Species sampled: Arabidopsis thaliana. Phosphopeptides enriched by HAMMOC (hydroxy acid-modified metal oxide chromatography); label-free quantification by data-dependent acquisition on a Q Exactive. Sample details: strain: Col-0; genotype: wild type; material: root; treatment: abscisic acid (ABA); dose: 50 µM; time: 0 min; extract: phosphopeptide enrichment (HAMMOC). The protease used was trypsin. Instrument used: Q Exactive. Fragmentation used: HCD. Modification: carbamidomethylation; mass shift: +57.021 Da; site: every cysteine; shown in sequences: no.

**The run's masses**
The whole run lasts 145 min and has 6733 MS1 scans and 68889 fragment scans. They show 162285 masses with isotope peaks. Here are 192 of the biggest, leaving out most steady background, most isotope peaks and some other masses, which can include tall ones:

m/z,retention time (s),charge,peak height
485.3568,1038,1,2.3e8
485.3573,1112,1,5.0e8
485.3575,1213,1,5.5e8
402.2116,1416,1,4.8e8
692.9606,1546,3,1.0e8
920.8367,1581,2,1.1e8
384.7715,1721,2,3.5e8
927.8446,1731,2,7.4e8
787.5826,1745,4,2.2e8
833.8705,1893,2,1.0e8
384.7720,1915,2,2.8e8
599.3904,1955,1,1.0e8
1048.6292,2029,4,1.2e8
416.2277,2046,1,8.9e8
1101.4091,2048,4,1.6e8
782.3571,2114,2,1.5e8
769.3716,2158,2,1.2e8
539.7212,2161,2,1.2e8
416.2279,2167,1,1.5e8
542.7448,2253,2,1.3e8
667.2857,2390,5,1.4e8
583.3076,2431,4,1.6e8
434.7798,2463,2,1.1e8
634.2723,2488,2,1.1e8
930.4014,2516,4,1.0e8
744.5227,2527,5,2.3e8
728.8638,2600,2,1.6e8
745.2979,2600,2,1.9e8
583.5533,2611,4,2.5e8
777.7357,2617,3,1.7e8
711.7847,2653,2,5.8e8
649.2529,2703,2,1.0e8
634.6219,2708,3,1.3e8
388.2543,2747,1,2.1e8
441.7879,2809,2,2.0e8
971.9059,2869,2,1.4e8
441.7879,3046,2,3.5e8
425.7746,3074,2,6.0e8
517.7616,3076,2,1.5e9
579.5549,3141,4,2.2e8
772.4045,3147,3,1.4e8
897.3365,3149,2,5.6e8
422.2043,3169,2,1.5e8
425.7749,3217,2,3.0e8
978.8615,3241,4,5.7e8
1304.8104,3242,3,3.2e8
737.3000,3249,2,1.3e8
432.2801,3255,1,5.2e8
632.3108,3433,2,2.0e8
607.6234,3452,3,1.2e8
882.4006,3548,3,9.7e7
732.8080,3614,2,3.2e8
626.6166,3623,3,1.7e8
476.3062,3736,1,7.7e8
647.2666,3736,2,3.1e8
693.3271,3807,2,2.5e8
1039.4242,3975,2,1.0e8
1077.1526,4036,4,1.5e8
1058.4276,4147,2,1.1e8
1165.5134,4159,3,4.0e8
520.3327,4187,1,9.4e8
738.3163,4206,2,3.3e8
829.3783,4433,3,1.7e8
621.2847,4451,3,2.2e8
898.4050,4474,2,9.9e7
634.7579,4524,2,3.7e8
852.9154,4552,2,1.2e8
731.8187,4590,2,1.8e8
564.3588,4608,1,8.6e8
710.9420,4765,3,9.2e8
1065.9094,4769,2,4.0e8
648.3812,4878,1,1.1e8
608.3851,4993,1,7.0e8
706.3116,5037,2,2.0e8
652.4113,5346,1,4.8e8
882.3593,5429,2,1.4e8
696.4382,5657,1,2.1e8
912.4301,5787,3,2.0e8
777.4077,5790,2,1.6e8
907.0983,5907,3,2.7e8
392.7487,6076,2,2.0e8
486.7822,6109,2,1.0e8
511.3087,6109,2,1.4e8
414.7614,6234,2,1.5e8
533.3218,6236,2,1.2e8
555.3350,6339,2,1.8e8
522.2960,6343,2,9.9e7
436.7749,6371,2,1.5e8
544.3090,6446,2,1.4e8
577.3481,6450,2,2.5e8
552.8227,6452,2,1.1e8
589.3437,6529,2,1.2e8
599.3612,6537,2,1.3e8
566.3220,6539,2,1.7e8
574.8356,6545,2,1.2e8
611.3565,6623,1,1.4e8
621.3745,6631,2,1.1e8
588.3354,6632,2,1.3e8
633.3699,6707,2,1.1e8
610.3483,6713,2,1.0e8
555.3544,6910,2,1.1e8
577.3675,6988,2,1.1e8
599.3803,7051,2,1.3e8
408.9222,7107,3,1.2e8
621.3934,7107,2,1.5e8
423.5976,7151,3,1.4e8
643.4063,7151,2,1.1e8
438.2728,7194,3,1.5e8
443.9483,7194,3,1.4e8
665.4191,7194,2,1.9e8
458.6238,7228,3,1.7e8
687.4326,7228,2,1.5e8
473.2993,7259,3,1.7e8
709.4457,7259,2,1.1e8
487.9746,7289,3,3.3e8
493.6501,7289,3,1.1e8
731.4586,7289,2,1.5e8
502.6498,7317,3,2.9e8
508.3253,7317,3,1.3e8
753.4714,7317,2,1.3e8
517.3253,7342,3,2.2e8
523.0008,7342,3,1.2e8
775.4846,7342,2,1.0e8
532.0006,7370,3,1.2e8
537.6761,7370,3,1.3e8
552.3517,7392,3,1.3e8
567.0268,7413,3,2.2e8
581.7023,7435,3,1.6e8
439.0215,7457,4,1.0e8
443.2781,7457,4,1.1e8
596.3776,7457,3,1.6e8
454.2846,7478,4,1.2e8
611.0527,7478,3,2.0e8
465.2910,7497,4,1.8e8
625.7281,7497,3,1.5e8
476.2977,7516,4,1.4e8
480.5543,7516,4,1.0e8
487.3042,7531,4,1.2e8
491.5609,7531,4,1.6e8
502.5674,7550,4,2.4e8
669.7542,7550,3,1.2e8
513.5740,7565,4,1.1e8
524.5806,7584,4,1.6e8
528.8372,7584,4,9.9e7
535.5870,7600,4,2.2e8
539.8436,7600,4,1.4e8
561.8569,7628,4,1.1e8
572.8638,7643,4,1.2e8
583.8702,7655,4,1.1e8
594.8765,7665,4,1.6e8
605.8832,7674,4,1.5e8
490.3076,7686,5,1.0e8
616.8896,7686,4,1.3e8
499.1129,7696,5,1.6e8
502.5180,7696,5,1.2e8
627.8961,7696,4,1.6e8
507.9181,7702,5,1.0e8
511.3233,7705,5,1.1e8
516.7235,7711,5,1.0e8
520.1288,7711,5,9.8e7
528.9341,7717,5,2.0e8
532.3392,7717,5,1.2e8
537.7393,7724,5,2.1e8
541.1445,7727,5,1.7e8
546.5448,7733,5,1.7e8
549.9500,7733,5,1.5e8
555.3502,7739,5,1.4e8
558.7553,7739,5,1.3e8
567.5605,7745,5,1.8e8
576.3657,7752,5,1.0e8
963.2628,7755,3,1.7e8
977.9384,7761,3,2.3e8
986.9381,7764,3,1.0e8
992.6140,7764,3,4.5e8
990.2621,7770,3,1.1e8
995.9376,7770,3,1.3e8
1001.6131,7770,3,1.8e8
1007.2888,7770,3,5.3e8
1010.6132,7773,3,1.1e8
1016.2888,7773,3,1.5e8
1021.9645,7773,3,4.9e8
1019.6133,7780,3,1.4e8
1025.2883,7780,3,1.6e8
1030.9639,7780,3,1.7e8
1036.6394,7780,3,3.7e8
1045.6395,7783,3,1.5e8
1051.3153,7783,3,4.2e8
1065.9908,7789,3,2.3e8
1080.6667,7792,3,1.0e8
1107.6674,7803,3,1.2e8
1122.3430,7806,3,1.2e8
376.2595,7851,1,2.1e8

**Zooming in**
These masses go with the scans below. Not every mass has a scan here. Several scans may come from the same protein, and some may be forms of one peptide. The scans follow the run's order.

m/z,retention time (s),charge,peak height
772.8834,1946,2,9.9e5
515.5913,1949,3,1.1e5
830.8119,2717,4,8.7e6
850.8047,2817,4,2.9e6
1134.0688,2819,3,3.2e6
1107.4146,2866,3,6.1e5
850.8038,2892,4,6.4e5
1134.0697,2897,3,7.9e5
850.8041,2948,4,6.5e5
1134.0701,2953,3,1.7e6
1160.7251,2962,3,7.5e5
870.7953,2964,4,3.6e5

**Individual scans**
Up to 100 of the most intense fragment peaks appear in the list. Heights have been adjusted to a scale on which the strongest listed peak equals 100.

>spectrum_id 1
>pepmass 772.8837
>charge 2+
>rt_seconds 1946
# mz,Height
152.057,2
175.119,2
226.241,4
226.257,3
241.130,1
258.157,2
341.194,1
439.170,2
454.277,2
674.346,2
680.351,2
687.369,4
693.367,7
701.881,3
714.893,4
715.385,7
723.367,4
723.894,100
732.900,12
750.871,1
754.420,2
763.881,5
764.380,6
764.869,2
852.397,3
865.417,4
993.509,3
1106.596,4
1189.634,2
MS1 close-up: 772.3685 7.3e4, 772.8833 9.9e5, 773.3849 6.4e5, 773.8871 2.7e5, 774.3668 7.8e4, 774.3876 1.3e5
Labelled peaks:
175.119: y1
693.367: y6
865.417: y8
993.509: y9
1106.596: y10
258.157: b2
439.170: b3
680.351: b5
852.397: b7
1189.634: y11-H3PO4
241.130: b2-NH3
341.194: b3-H3PO4
454.277: b4-H3PO4
754.420: b7-H3PO4
723.894: precursor-H3PO4^2
763.881: precursor-H2O^2
764.380: precursor-H2O^2 13C
Interpretation: TRT(+79.97)LKGDSQFGVR 0.99

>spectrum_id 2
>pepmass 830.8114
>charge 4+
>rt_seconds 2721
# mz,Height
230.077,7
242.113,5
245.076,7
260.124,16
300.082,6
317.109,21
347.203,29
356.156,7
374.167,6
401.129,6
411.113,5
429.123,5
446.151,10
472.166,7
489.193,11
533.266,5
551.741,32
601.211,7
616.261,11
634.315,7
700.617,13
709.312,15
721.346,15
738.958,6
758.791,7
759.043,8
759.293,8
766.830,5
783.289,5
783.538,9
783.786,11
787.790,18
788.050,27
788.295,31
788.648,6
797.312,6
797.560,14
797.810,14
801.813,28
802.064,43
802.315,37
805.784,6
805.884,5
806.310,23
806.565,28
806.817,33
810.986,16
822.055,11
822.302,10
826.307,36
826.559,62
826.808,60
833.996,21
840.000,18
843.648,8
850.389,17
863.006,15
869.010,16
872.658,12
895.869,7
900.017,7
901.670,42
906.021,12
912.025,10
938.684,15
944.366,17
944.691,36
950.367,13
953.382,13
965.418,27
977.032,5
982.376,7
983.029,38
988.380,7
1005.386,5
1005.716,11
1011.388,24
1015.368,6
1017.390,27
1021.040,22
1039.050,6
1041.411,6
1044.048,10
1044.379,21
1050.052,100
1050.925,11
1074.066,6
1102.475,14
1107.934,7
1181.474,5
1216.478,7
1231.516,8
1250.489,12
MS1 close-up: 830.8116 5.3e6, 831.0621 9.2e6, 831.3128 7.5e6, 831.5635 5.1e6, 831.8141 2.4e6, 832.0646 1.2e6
Labelled peaks:
347.203: y3
533.266: y5
634.315: y6
721.346: y7
850.389: y8
965.418: y9
1102.475: y10
551.741: y10^2
1231.516: y11
616.261: y11^2
709.312: y13^2
766.830: y14^2
895.869: y16^2
953.382: y17^2
700.617: y19^3
1107.934: y20^2
738.958: y20^3
1181.474: y21^2
901.670: y24^3
944.691: y25^3
983.029: y26^3
1021.040: y27^3
1050.052: y28^3
787.790: y28^4
260.124: b3
374.167: b4
489.193: b5
1041.411: y19-H2O^2
1216.478: y22-NH3^2
242.113: b3-H2O
356.156: b4-H2O
472.166: b5-NH3
601.211: b6-NH3
806.310: precursor-H3PO4^4
826.307: precursor-H2O^4
826.559: precursor-NH3^4
230.077: internal ND
245.076: internal DE
317.109: internal SND
446.151: internal SNDE
806.565: precursor-H3PO4^4 13C
806.817: precursor-H3PO4^4 13C2
826.808: precursor-NH3^4 13C
Interpretation: TASNDES(+79.97)SSFDGHDEEDSVEHDESTADTAR 0.35; else TASNDESS(+79.97)SFDGHDEEDSVEHDESTADTAR 0.30; else TASNDESSS(+79.97)FDGHDEEDSVEHDESTADTAR 0.30
The site of the modification is ambiguous.

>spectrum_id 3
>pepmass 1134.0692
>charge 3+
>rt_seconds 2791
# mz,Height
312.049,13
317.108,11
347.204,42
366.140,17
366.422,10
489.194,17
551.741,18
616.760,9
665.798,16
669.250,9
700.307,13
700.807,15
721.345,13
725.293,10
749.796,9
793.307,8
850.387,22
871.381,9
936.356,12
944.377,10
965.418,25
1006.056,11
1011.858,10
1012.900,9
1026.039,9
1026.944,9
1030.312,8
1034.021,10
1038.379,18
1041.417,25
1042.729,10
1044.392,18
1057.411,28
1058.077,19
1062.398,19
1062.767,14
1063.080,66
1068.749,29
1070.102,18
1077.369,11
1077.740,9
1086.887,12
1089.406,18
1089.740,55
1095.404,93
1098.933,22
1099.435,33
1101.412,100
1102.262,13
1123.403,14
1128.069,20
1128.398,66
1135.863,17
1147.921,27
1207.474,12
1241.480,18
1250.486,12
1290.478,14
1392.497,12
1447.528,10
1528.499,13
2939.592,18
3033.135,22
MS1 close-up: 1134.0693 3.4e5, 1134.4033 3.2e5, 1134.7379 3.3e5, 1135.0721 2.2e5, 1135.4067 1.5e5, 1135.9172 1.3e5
Labelled peaks:
347.204: y3
721.345: y7
850.387: y8
965.418: y9
551.741: y10^2
665.798: y12^2
1147.921: y20^2
489.194: b5
700.307: y13-H3PO4^2
944.377: y17-H3PO4^2
1012.900: y18-H3PO4^2
1041.417: y19-H3PO4^2
1098.933: y20-H3PO4^2
1101.412: precursor-H3PO4^3
1128.069: precursor-H2O^3
1128.398: precursor-NH3^3
317.108: internal SND
700.807: y13-H3PO4^2 13C
1099.435: y20-H3PO4^2 13C
Interpretation: TASNDES(+79.97)SSFDGHDEEDS(+79.97)VEHDESTADTAR 0.40; else TASNDESS(+79.97)SFDGHDEEDS(+79.97)VEHDESTADTAR 0.30; else TASNDESSS(+79.97)FDGHDEEDS(+79.97)VEHDESTADTAR 0.15
The site of the modification is ambiguous.

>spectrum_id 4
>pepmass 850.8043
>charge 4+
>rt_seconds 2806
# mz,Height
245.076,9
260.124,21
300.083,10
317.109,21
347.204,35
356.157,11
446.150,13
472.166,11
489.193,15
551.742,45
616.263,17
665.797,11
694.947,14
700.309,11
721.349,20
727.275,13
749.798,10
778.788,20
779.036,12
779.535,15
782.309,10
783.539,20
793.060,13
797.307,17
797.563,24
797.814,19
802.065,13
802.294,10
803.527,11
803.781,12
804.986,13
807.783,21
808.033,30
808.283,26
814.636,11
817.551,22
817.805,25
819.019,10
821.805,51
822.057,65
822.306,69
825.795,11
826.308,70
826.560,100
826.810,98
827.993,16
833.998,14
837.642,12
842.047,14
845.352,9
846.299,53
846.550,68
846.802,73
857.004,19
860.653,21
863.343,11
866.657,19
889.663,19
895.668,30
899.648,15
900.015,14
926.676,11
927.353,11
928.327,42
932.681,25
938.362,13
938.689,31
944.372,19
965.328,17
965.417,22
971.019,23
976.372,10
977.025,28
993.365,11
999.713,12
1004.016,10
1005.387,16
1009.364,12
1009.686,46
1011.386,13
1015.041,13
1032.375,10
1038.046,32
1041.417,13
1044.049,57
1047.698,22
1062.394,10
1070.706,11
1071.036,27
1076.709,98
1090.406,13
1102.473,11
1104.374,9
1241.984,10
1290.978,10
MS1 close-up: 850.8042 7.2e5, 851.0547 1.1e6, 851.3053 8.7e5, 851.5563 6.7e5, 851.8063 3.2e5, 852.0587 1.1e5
Labelled peaks:
347.204: y3
721.349: y7
965.417: y9
1102.473: y10
551.742: y10^2
616.263: y11^2
665.797: y12^2
993.365: y17^2
1090.406: y19^2
727.275: y19^3
814.636: y21^3
928.327: y24^3
1009.686: y26^3
1047.698: y27^3
1076.709: y28^3
807.783: y28^4
260.124: b3
489.193: b5
700.309: y13-H3PO4^2
944.372: y17-H3PO4^2
1041.417: y19-H3PO4^2
356.157: b4-H2O
472.166: b5-NH3
826.308: precursor-H3PO4^4
846.299: precursor-H2O^4
846.550: precursor-NH3^4
317.109: internal SND
446.150: internal SNDE
808.033: y28^4 13C
808.283: y28^4 13C2
826.560: precursor-H3PO4^4 13C
826.810: precursor-H3PO4^4 13C2
846.802: precursor-NH3^4 13C
Interpretation: TASNDESS(+79.97)SFDGHDEEDS(+79.97)VEHDESTADTAR 0.35; else TASNDES(+79.97)SSFDGHDEEDS(+79.97)VEHDESTADTAR 0.35; else TASNDESSS(+79.97)FDGHDEEDS(+79.97)VEHDESTADTAR 0.30
The site of the modification is ambiguous.

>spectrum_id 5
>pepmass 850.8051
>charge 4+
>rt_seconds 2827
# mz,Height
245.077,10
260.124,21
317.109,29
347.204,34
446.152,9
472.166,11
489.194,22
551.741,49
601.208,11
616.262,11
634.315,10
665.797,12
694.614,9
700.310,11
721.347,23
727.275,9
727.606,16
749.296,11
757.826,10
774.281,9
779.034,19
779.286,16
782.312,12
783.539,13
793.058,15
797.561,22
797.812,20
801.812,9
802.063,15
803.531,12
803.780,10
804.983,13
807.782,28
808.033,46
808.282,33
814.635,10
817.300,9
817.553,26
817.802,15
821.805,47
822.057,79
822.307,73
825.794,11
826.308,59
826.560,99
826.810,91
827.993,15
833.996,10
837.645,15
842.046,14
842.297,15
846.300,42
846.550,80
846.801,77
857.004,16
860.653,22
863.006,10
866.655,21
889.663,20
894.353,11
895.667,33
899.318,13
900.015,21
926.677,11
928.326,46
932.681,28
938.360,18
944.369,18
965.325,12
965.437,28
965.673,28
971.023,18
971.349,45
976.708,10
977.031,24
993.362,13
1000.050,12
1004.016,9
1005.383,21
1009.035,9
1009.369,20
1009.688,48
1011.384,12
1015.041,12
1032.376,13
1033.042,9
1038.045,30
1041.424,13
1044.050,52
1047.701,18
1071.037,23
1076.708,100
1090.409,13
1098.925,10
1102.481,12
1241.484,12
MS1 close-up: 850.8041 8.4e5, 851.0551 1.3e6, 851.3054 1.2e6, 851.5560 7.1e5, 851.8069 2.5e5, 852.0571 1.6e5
Labelled peaks:
347.204: y3
634.315: y6
721.347: y7
1102.481: y10
551.741: y10^2
616.262: y11^2
665.797: y12^2
749.296: y13^2
993.362: y17^2
1090.409: y19^2
727.275: y19^3
814.635: y21^3
928.326: y24^3
971.349: y25^3
1009.688: y26^3
1047.701: y27^3
1076.708: y28^3
807.782: y28^4
260.124: b3
489.194: b5
700.310: y13-H3PO4^2
757.826: y14-H3PO4^2
797.812: y14-H2O^2
944.369: y17-H3PO4^2
1041.424: y19-H3PO4^2
1098.925: y20-H3PO4^2
472.166: b5-NH3
601.208: b6-NH3
826.308: precursor-H3PO4^4
846.300: precursor-H2O^4
846.550: precursor-NH3^4
317.109: internal SND
446.152: internal SNDE
727.606: y19^3 13C
808.033: y28^4 13C
808.282: y28^4 13C2
826.560: precursor-H3PO4^4 13C
826.810: precursor-H3PO4^4 13C2
846.801: precursor-NH3^4 13C
Interpretation: TASNDES(+79.97)SSFDGHDEEDS(+79.97)VEHDESTADTAR 0.35; else TASNDESS(+79.97)SFDGHDEEDS(+79.97)VEHDESTADTAR 0.30; else TASNDESSS(+79.97)FDGHDEEDS(+79.97)VEHDESTADTAR 0.30
The site of the modification is ambiguous.

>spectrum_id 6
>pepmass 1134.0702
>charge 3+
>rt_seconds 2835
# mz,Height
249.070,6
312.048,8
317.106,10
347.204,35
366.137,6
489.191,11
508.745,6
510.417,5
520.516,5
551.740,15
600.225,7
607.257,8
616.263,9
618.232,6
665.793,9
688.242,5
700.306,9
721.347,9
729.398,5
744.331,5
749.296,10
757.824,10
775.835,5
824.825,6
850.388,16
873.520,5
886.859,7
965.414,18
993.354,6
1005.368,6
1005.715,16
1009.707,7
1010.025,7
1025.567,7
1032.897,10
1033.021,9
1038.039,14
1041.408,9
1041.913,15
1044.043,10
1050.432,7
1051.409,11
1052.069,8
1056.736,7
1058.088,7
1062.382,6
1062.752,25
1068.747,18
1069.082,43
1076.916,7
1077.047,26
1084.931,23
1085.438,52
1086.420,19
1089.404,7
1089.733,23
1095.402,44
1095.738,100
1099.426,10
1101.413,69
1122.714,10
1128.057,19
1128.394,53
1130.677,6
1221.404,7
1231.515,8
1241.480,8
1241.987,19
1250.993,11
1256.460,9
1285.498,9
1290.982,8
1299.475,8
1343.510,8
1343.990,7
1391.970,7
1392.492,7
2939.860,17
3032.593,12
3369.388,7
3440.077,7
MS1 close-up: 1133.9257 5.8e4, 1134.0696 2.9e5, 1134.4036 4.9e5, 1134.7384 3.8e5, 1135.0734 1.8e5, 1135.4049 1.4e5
Labelled peaks:
347.204: y3
721.347: y7
850.388: y8
965.414: y9
551.740: y10^2
1231.515: y11
616.263: y11^2
665.793: y12^2
749.296: y13^2
993.354: y17^2
1391.970: y24^2
489.191: b5
618.232: b6
1221.404: b11
1085.438: y10-NH3
607.257: y11-H2O^2
700.306: y13-H3PO4^2
757.824: y14-H3PO4^2
886.859: y16-H3PO4^2
1041.408: y19-H3PO4^2
1299.475: y23-H3PO4^2
600.225: b6-H2O
688.242: b7-NH3
1101.413: precursor-H3PO4^3
1128.057: precursor-H2O^3
1128.394: precursor-NH3^3
317.106: internal SND
1041.913: y19-H3PO4^2 13C
Interpretation: TASNDESSS(+79.97)FDGHDEEDS(+79.97)VEHDESTADTAR 0.55; else TASNDESS(+79.97)SFDGHDEEDS(+79.97)VEHDESTADTAR 0.40
The site of the modification is ambiguous.

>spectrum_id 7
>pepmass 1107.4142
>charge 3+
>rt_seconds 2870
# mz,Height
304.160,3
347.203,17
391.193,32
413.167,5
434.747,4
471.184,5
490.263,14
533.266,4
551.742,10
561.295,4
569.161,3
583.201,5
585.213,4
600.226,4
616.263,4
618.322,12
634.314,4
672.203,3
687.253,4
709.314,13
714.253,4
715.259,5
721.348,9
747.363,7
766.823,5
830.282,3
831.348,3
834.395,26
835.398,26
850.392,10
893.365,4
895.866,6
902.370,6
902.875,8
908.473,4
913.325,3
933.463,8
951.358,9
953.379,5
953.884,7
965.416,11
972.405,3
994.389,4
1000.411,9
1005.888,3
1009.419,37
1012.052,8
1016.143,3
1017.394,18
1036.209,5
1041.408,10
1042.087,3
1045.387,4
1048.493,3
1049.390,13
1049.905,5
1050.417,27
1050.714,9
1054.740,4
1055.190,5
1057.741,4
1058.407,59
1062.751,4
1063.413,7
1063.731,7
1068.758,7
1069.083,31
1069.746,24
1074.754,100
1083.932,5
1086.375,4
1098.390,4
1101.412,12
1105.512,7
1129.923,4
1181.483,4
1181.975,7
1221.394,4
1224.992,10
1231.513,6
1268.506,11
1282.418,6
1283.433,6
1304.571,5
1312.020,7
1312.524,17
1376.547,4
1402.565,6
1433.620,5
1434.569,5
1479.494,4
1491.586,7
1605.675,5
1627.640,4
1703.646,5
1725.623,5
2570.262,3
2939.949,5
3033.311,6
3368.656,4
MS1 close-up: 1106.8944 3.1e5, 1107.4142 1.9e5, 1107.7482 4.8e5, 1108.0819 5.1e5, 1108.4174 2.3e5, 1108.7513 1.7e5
Labelled peaks:
347.203: y3
533.266: y5
634.314: y6
721.348: y7
850.392: y8
965.416: y9
551.742: y10^2
1231.513: y11
616.263: y11^2
709.314: y13^2
766.823: y14^2
831.348: y15^2
895.866: y16^2
953.379: y17^2
1050.417: y19^2
1181.483: y21^2
1224.992: y22^2
1268.506: y23^2
1312.020: y24^2
1376.547: y25^2
994.389: y27^3
569.161: b5
1221.394: b11
830.282: b15^2
1041.408: y19-H2O^2
471.184: b5-H3PO4
600.226: b6-H3PO4
687.253: b7-H3PO4
1074.754: precursor-H3PO4^3
1101.412: precursor-H2O^3
953.884: y17^2 13C
1181.975: y21^2 13C
1312.524: y24^2 13C
Interpretation: TAS(+79.97)NDESSSFDGHDEEDSVEHDESTADTAR 0.60; else T(+79.97)ASNDESSSFDGHDEEDSVEHDESTADTAR 0.40
The site of the modification is ambiguous.

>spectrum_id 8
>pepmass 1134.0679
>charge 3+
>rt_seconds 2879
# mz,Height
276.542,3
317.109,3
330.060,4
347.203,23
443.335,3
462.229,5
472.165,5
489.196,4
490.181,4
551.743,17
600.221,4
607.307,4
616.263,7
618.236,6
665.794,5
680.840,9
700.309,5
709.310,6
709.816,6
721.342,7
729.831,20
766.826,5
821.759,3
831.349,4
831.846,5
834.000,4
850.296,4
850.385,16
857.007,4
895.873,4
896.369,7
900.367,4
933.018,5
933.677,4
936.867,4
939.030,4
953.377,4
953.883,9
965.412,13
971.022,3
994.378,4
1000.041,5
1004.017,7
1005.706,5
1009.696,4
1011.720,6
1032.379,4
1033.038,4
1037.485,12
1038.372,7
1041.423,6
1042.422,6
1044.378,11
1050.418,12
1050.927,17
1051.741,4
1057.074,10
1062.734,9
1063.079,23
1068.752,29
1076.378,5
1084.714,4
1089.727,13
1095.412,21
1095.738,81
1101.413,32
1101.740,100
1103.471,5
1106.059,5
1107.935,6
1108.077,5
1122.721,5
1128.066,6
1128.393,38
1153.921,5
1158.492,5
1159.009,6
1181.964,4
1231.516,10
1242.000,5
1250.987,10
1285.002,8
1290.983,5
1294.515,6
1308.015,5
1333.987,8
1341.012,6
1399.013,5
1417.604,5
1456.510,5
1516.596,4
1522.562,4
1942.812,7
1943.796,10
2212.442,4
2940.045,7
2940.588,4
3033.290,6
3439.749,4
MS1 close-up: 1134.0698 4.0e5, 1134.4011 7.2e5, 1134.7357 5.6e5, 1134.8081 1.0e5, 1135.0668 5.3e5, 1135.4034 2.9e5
Labelled peaks:
347.203: y3
462.229: y4
721.342: y7
850.385: y8
965.412: y9
551.743: y10^2
1231.516: y11
616.263: y11^2
665.794: y12^2
1417.604: y13
709.310: y13^2
766.826: y14^2
831.349: y15^2
895.873: y16^2
953.377: y17^2
1050.418: y19^2
1107.935: y20^2
1456.510: y25^2
489.196: b5
618.236: b6
700.309: y13-H2O^2
1041.423: y19-H2O^2
472.165: b5-NH3
600.221: b6-H2O
1101.413: precursor-H3PO4^3
1128.066: precursor-H2O^3
1128.393: precursor-NH3^3
317.109: internal SND
709.816: y13^2 13C
831.846: y15^2 13C
896.369: y16^2 13C
953.883: y17^2 13C
1050.927: y19^2 13C
1101.740: precursor-H3PO4^3 13C
Interpretation: TASNDES(+79.97)S(+79.97)SFDGHDEEDSVEHDESTADTAR 0.40; else TASNDESS(+79.97)S(+79.97)FDGHDEEDSVEHDESTADTAR 0.30; else TASNDES(+79.97)SS(+79.97)FDGHDEEDSVEHDESTADTAR 0.30
The site of the modification is ambiguous.

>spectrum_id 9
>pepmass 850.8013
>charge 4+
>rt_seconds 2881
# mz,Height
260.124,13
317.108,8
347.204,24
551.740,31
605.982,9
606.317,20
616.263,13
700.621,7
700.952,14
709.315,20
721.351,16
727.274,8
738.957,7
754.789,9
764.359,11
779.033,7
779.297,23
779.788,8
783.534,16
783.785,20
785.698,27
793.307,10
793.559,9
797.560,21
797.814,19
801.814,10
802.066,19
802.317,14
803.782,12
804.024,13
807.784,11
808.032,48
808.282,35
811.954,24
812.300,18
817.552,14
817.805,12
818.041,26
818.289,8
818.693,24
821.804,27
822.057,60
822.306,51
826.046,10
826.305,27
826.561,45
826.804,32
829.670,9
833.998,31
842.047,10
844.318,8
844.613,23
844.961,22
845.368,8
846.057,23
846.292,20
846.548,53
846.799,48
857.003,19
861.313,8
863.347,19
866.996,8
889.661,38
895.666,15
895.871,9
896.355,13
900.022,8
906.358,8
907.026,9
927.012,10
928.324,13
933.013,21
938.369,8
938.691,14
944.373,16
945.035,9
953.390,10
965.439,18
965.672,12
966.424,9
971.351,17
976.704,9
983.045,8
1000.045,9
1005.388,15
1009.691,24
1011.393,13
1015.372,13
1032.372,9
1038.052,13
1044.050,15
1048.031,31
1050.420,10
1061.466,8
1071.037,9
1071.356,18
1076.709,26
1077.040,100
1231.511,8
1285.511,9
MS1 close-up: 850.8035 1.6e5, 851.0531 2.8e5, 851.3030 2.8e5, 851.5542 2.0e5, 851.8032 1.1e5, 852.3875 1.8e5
Labelled peaks:
347.204: y3
721.351: y7
551.740: y10^2
1231.511: y11
616.263: y11^2
709.315: y13^2
895.871: y16^2
953.390: y17^2
1050.420: y19^2
700.621: y19^3
738.957: y20^3
928.324: y24^3
971.351: y25^3
1009.691: y26^3
1076.709: y28^3
807.784: y28^4
260.124: b3
944.373: y17-H2O^2
826.305: precursor-H3PO4^4
846.292: precursor-H2O^4
846.548: precursor-NH3^4
700.952: y19^3 13C
826.561: precursor-H3PO4^4 13C
846.799: precursor-NH3^4 13C
Interpretation: TASNDES(+79.97)SS(+79.97)FDGHDEEDSVEHDESTADTAR 0.20; else TASNDES(+79.97)S(+79.97)SFDGHDEEDSVEHDESTADTAR 0.20; else TASNDESS(+79.97)S(+79.97)FDGHDEEDSVEHDESTADTAR 0.20; else TAS(+79.97)NDES(+79.97)SSFDGHDEEDSVEHDESTADTAR 0.05
The site of the modification is ambiguous.

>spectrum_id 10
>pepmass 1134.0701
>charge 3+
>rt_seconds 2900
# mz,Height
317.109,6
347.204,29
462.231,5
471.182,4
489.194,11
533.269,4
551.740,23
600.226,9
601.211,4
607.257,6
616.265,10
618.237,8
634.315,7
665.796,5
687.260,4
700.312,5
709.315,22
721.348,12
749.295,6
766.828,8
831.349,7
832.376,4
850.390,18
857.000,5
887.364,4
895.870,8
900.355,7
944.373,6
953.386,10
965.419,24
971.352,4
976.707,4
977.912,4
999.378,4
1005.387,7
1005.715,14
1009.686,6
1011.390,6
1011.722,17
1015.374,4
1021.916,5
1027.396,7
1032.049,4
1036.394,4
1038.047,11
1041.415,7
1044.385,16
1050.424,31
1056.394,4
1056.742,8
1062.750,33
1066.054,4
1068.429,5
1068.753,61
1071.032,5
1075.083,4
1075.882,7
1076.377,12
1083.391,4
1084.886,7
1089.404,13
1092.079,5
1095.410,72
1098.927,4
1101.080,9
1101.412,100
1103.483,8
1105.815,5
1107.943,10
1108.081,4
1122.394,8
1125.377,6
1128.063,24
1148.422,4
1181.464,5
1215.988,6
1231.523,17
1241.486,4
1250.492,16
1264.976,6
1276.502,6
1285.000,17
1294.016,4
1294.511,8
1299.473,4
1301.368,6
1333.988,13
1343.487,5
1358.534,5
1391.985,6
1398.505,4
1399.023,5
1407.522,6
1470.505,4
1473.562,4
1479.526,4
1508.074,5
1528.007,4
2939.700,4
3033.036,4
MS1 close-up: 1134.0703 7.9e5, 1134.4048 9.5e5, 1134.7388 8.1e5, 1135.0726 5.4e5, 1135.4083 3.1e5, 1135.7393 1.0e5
Labelled peaks:
347.204: y3
462.231: y4
533.269: y5
634.315: y6
721.348: y7
850.390: y8
965.419: y9
551.740: y10^2
1231.523: y11
616.265: y11^2
665.796: y12^2
709.315: y13^2
766.828: y14^2
831.349: y15^2
895.870: y16^2
953.386: y17^2
1021.916: y18^2
1050.424: y19^2
1107.943: y20^2
1181.464: y21^2
1264.976: y22^2
1391.985: y24^2
489.194: b5
618.237: b6
1301.368: b11
832.376: y8-H2O
607.257: y11-H2O^2
700.312: y13-H2O^2
887.364: y16-NH3^2
944.373: y17-H2O^2
1041.415: y19-H2O^2
1098.927: y20-H2O^2
1215.988: y22-H3PO4^2
1299.473: y23-H3PO4^2
1407.522: y25-H3PO4^2
471.182: b5-H2O
600.226: b6-H2O
601.211: b6-NH3
687.260: b7-H2O
1101.412: precursor-H3PO4^3
1128.063: precursor-H2O^3
317.109: internal SND
Interpretation: TASNDESS(+79.97)S(+79.97)FDGHDEEDSVEHDESTADTAR 0.90; else TASNDES(+79.97)SS(+79.97)FDGHDEEDSVEHDESTADTAR 0.10
The site of the modification is ambiguous.

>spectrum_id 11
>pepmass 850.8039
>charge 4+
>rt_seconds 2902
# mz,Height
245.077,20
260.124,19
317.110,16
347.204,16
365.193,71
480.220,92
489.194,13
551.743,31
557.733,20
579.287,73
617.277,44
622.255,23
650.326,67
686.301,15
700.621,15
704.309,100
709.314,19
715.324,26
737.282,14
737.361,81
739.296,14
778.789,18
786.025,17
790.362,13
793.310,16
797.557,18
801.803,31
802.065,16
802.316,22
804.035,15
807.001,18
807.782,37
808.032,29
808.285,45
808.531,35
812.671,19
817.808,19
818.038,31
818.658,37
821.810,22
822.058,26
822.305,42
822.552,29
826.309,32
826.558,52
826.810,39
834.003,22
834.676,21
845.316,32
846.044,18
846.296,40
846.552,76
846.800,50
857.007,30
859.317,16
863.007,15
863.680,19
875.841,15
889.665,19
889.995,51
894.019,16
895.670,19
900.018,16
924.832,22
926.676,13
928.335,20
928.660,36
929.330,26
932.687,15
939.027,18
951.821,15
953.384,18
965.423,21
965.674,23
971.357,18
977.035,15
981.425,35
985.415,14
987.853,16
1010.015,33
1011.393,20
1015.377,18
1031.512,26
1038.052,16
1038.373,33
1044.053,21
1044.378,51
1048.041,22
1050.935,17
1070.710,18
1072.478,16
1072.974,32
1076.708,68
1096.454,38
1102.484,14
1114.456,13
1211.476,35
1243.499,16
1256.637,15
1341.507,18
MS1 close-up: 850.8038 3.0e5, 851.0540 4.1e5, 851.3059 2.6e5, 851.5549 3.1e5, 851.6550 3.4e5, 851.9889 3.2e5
Labelled peaks:
347.204: y3
965.423: y9
1102.484: y10
551.743: y10^2
709.314: y13^2
953.384: y17^2
700.621: y19^3
928.335: y24^3
971.357: y25^3
786.025: y27^4
1076.708: y28^3
807.782: y28^4
260.124: b3
489.194: b5
826.309: precursor-H3PO4^4
846.296: precursor-H2O^4
846.552: precursor-NH3^4
317.110: internal SND
808.032: y28^4 13C
808.285: y28^4 13C2
808.531: y28^4 13C3
826.558: precursor-H3PO4^4 13C
826.810: precursor-H3PO4^4 13C2
846.800: precursor-NH3^4 13C
Interpretation: TASNDES(+79.97)SS(+79.97)FDGHDEEDSVEHDESTADTAR 0.30; else TASNDESS(+79.97)S(+79.97)FDGHDEEDSVEHDESTADTAR 0.30; else TASNDES(+79.97)S(+79.97)SFDGHDEEDSVEHDESTADTAR 0.25
The site of the modification is ambiguous.

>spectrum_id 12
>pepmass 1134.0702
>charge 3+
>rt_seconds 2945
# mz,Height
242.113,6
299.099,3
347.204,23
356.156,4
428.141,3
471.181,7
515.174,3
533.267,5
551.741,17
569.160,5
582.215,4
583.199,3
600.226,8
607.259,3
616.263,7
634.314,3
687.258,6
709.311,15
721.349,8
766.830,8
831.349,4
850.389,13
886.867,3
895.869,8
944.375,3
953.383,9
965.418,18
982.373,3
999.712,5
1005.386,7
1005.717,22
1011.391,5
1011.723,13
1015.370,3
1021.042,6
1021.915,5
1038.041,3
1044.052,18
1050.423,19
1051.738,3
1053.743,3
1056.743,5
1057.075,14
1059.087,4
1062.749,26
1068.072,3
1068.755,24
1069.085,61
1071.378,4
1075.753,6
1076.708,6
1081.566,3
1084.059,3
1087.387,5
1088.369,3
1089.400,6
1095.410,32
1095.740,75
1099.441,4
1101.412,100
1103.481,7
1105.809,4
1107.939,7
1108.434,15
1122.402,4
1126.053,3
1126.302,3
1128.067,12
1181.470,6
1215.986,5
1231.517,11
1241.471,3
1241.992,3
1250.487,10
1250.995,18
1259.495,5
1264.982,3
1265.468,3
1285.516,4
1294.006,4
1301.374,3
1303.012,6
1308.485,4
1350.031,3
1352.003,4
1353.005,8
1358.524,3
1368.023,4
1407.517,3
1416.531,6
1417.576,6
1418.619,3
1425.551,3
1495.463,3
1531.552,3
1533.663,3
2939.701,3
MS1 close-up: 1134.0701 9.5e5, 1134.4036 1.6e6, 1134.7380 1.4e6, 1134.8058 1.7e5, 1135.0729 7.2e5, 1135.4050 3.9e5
Same precursor as scan 10. A modification may sit on another residue here, which would move the fragments between the two sites. The peaks in common include scan 10's y14^2, y15^2, y16^2, y17^2, y18^2, y19^2, y20^2 and y21^2.
Labelled peaks:
347.204: y3
533.267: y5
634.314: y6
721.349: y7
850.389: y8
965.418: y9
551.741: y10^2
1231.517: y11
616.263: y11^2
709.311: y13^2
766.830: y14^2
831.349: y15^2
895.869: y16^2
953.383: y17^2
1021.915: y18^2
1050.423: y19^2
1107.939: y20^2
1181.470: y21^2
1308.485: y23^2
1352.003: y24^2
1416.531: y25^2
1021.042: y27^3
1076.708: y28^3
569.160: b5
607.259: y11-H2O^2
886.867: y16-H2O^2
944.375: y17-H2O^2
1215.986: y22-H3PO4^2
1259.495: y23-H3PO4^2
1303.012: y24-H3PO4^2
1407.517: y25-H2O^2
242.113: b3-H3PO4
356.156: b4-H3PO4
471.181: b5-H3PO4
600.226: b6-H3PO4
687.258: b7-H3PO4
1101.412: precursor-H3PO4^3
1128.067: precursor-H2O^3
1108.434: y20^2 13C
Interpretation: TAS(+79.97)NDESSS(+79.97)FDGHDEEDSVEHDESTADTAR 0.70; else T(+79.97)ASNDESSS(+79.97)FDGHDEEDSVEHDESTADTAR 0.25
The site of the modification is ambiguous.

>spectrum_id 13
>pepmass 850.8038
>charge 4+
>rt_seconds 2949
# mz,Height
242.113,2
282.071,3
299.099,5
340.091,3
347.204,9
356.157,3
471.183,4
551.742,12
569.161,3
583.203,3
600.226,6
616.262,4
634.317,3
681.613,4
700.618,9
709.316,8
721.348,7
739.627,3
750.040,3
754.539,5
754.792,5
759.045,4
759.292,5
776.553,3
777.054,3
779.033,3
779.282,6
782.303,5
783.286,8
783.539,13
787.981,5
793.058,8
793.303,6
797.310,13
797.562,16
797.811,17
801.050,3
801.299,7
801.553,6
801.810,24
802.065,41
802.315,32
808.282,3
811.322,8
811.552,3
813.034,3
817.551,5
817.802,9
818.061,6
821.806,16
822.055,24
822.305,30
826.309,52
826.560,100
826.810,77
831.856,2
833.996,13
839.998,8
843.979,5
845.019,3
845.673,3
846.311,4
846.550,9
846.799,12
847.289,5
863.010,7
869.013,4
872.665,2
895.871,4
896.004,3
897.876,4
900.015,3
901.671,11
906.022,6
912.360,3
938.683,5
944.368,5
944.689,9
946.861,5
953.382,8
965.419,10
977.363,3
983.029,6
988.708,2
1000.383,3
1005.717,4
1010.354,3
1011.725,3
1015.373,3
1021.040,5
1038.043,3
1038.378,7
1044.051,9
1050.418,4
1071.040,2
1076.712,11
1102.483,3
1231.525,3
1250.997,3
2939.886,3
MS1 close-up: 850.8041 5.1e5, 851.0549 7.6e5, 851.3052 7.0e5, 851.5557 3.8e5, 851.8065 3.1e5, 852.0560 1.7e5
Labelled peaks:
347.204: y3
634.317: y6
721.348: y7
965.419: y9
1102.483: y10
551.742: y10^2
1231.525: y11
616.262: y11^2
709.316: y13^2
895.871: y16^2
953.382: y17^2
681.613: y18^3
1050.418: y19^2
700.618: y19^3
787.981: y21^3
872.665: y23^3
901.671: y24^3
944.689: y25^3
983.029: y26^3
1021.040: y27^3
1076.712: y28^3
340.091: b3
569.161: b5
944.368: y17-H2O^2
242.113: b3-H3PO4
356.157: b4-H3PO4
471.183: b5-H3PO4
600.226: b6-H3PO4
826.309: precursor-H3PO4^4
846.311: precursor-H2O^4
846.550: precursor-NH3^4
826.560: precursor-H3PO4^4 13C
826.810: precursor-H3PO4^4 13C2
846.799: precursor-NH3^4 13C
Interpretation: TAS(+79.97)NDESSS(+79.97)FDGHDEEDSVEHDESTADTAR 0.20; else TAS(+79.97)NDESS(+79.97)SFDGHDEEDSVEHDESTADTAR 0.20; else TAS(+79.97)NDES(+79.97)SSFDGHDEEDSVEHDESTADTAR 0.20; else T(+79.97)ASNDESSS(+79.97)FDGHDEEDSVEHDESTADTAR 0.10
The site of the modification is ambiguous.

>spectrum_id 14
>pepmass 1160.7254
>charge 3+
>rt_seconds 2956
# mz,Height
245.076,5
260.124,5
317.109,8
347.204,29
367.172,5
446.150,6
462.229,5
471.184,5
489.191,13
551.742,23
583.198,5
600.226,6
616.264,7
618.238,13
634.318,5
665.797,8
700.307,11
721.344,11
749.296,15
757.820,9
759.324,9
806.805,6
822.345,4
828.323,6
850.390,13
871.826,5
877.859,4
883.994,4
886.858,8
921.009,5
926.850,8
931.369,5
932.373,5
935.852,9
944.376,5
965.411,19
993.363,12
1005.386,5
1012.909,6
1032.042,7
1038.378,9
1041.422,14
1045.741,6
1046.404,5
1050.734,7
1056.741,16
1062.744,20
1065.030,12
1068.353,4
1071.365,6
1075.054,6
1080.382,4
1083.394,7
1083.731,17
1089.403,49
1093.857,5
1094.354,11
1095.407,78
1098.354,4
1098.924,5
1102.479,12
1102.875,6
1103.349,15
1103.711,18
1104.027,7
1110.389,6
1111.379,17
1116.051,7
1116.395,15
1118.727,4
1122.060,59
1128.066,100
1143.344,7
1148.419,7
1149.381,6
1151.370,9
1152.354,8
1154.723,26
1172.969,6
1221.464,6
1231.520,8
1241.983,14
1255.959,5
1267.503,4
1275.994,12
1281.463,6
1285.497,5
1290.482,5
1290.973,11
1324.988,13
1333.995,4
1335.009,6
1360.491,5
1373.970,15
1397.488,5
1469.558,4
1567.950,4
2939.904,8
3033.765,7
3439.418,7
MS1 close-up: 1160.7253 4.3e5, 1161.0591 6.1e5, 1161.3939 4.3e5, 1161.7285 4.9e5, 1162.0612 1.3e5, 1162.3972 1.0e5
Against scan 10, the neutral mass is about 79.97 Da heavier. Recurring here: that scan's y6, y7, y8, y9, y10^2, y11, y11^2 and y12^2. Moved by the same mass, divided by the ion's charge: scan 10's y13^2 to 749.296, y14^2 to 806.805, y16^2 to 935.852, y17^2 to 993.363, y21^2 to 1221.464.
Labelled peaks:
347.204: y3
462.229: y4
634.318: y6
721.344: y7
850.390: y8
965.411: y9
1102.479: y10
551.742: y10^2
1231.520: y11
616.264: y11^2
665.797: y12^2
749.296: y13^2
806.805: y14^2
935.852: y16^2
993.363: y17^2
1221.464: y21^2
260.124: b3
489.191: b5
618.238: b6
700.307: y13-H3PO4^2
757.820: y14-H3PO4^2
822.345: y15-H3PO4^2
886.858: y16-H3PO4^2
926.850: y16-H2O^2
944.376: y17-H3PO4^2
1012.909: y18-H3PO4^2
1041.422: y19-H3PO4^2
1098.924: y20-H3PO4^2
1255.959: y22-H3PO4^2
471.184: b5-H2O
600.226: b6-H2O
1128.066: precursor-H3PO4^3
1154.723: precursor-H2O^3
317.109: internal SND
446.150: internal SNDE
Interpretation: TASNDESS(+79.97)S(+79.97)FDGHDEEDS(+79.97)VEHDESTADTAR 0.55; else TASNDES(+79.97)SS(+79.97)FDGHDEEDS(+79.97)VEHDESTADTAR 0.35; else TASNDES(+79.97)S(+79.97)SFDGHDEEDS(+79.97)VEHDESTADTAR 0.05
The site of the modification is ambiguous.

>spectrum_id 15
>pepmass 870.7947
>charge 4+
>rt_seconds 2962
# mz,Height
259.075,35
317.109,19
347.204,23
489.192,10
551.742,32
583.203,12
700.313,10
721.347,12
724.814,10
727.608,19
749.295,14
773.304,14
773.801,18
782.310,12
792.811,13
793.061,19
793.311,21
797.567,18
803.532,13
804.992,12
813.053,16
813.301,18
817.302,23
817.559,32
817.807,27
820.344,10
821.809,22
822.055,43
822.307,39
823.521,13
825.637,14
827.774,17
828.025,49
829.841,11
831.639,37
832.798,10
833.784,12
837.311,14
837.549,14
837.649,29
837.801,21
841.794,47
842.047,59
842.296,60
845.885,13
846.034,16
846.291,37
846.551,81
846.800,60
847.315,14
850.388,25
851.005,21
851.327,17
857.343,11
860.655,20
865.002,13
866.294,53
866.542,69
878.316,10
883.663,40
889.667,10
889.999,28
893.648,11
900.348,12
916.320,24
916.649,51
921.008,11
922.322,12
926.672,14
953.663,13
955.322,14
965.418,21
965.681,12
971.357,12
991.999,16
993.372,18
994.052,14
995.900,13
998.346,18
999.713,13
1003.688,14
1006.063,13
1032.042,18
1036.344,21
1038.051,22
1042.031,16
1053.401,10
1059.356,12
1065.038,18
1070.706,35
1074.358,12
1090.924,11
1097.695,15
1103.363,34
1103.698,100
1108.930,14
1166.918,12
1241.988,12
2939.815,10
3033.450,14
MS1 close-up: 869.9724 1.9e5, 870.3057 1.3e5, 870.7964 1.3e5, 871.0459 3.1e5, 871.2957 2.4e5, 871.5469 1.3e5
Labelled peaks:
347.204: y3
721.347: y7
850.388: y8
965.418: y9
551.742: y10^2
749.295: y13^2
993.372: y17^2
1036.344: y26^3
1074.358: y27^3
1103.363: y28^3
827.774: y28^4
489.192: b5
700.313: y13-H3PO4^2
846.291: precursor-H3PO4^4
866.294: precursor-H2O^4
866.542: precursor-NH3^4
828.025: y28^4 13C
1103.698: y28^3 13C
Interpretation: TASNDES(+79.97)SS(+79.97)FDGHDEEDS(+79.97)VEHDESTADTAR 0.25; else TASNDES(+79.97)S(+79.97)SFDGHDEEDS(+79.97)VEHDESTADTAR 0.25; else TASNDESS(+79.97)S(+79.97)FDGHDEEDS(+79.97)VEHDESTADTAR 0.25
The site of the modification is ambiguous.

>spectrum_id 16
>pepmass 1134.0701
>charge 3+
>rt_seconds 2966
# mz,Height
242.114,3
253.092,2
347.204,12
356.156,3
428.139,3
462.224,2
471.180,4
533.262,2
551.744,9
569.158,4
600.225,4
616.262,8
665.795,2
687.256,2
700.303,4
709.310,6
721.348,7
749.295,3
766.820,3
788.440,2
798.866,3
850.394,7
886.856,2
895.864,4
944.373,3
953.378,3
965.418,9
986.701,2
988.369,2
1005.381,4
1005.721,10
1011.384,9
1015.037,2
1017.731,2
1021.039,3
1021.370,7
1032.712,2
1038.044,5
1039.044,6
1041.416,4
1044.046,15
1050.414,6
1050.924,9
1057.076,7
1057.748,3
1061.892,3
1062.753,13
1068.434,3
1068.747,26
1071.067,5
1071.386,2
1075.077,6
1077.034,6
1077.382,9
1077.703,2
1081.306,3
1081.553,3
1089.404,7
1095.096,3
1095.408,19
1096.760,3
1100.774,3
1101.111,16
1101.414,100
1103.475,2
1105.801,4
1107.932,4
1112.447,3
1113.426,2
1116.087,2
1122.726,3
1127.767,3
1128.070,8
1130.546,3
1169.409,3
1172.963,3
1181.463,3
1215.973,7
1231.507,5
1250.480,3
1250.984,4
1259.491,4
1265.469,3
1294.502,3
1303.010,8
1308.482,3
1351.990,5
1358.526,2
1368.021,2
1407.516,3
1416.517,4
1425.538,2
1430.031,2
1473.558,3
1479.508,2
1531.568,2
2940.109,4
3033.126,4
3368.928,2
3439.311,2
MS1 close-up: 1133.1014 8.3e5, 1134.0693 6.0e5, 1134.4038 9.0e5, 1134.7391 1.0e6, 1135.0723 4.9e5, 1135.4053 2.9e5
Same precursor as scan 10. A modification may sit on another residue here, which would move the fragments between the two sites. The peaks in common include scan 10's y12^2, y13^2, y14^2, y16^2, y17^2, y19^2, y20^2 and y21^2.
Labelled peaks:
347.204: y3
462.224: y4
533.262: y5
721.348: y7
850.394: y8
965.418: y9
551.744: y10^2
1231.507: y11
616.262: y11^2
665.795: y12^2
709.310: y13^2
766.820: y14^2
895.864: y16^2
953.378: y17^2
1050.414: y19^2
1107.932: y20^2
1181.463: y21^2
1308.482: y23^2
1351.990: y24^2
1416.517: y25^2
1021.039: y27^3
569.158: b5
700.303: y13-H2O^2
886.856: y16-H2O^2
944.373: y17-H2O^2
1041.416: y19-H2O^2
1172.963: y21-NH3^2
1215.973: y22-H3PO4^2
1259.491: y23-H3PO4^2
1303.010: y24-H3PO4^2
1407.516: y25-H2O^2
242.114: b3-H3PO4
356.156: b4-H3PO4
471.180: b5-H3PO4
600.225: b6-H3PO4
687.256: b7-H3PO4
1169.409: b21-H3PO4^2
1101.414: precursor-H3PO4^3
1128.070: precursor-H2O^3
253.092: internal HD
1021.370: y27^3 13C
1050.924: y19^2 13C
Interpretation: TAS(+79.97)NDESSS(+79.97)FDGHDEEDSVEHDESTADTAR 0.65; else T(+79.97)ASNDESSS(+79.97)FDGHDEEDSVEHDESTADTAR 0.20; else TAS(+79.97)NDESS(+79.97)SFDGHDEEDSVEHDESTADTAR 0.05
The site of the modification is ambiguous.

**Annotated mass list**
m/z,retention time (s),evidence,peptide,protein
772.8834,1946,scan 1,TRT(+79.97)LKGDSQFGVR,SEC8
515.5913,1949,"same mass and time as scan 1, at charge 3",TRT(+79.97)LKGDSQFGVR,SEC8
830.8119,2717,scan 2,TASNDES(+79.97)SSFDGHDEEDSVEHDESTADTAR (site uncertain),SEC8
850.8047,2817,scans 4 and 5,TASNDES(+79.97)SSFDGHDEEDS(+79.97)VEHDESTADTAR (site uncertain),SEC8
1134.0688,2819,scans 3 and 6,TASNDESSS(+79.97)FDGHDEEDS(+79.97)VEHDESTADTAR (site uncertain),SEC8
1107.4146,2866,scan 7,TAS(+79.97)NDESSSFDGHDEEDSVEHDESTADTAR (site uncertain),SEC8
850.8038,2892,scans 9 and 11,TASNDES(+79.97)SS(+79.97)FDGHDEEDSVEHDESTADTAR (site uncertain),SEC8
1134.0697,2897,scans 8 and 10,TASNDESS(+79.97)S(+79.97)FDGHDEEDSVEHDESTADTAR (site uncertain),SEC8
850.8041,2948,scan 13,TAS(+79.97)NDESSS(+79.97)FDGHDEEDSVEHDESTADTAR (only a guess),"SEC8, if the peptide is right"
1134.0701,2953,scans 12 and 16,TAS(+79.97)NDESSS(+79.97)FDGHDEEDSVEHDESTADTAR (site uncertain),SEC8
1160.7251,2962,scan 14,TASNDESS(+79.97)S(+79.97)FDGHDEEDS(+79.97)VEHDESTADTAR (site uncertain),SEC8
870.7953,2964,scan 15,TASNDES(+79.97)SS(+79.97)FDGHDEEDS(+79.97)VEHDESTADTAR (only a guess),"SEC8, if the peptide is right"

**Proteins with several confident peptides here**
- Scans 1, 2, 3, 4, 5, 6, 7, 8, 10, 11, 12, 14 and 16: 2 peptides of Exocyst complex component SEC8 (SEC8, Q93YU5). These scans cover residues 248-260 and 269-298 of its 1053 residues. Scans 9, 13 and 15 may belong here too.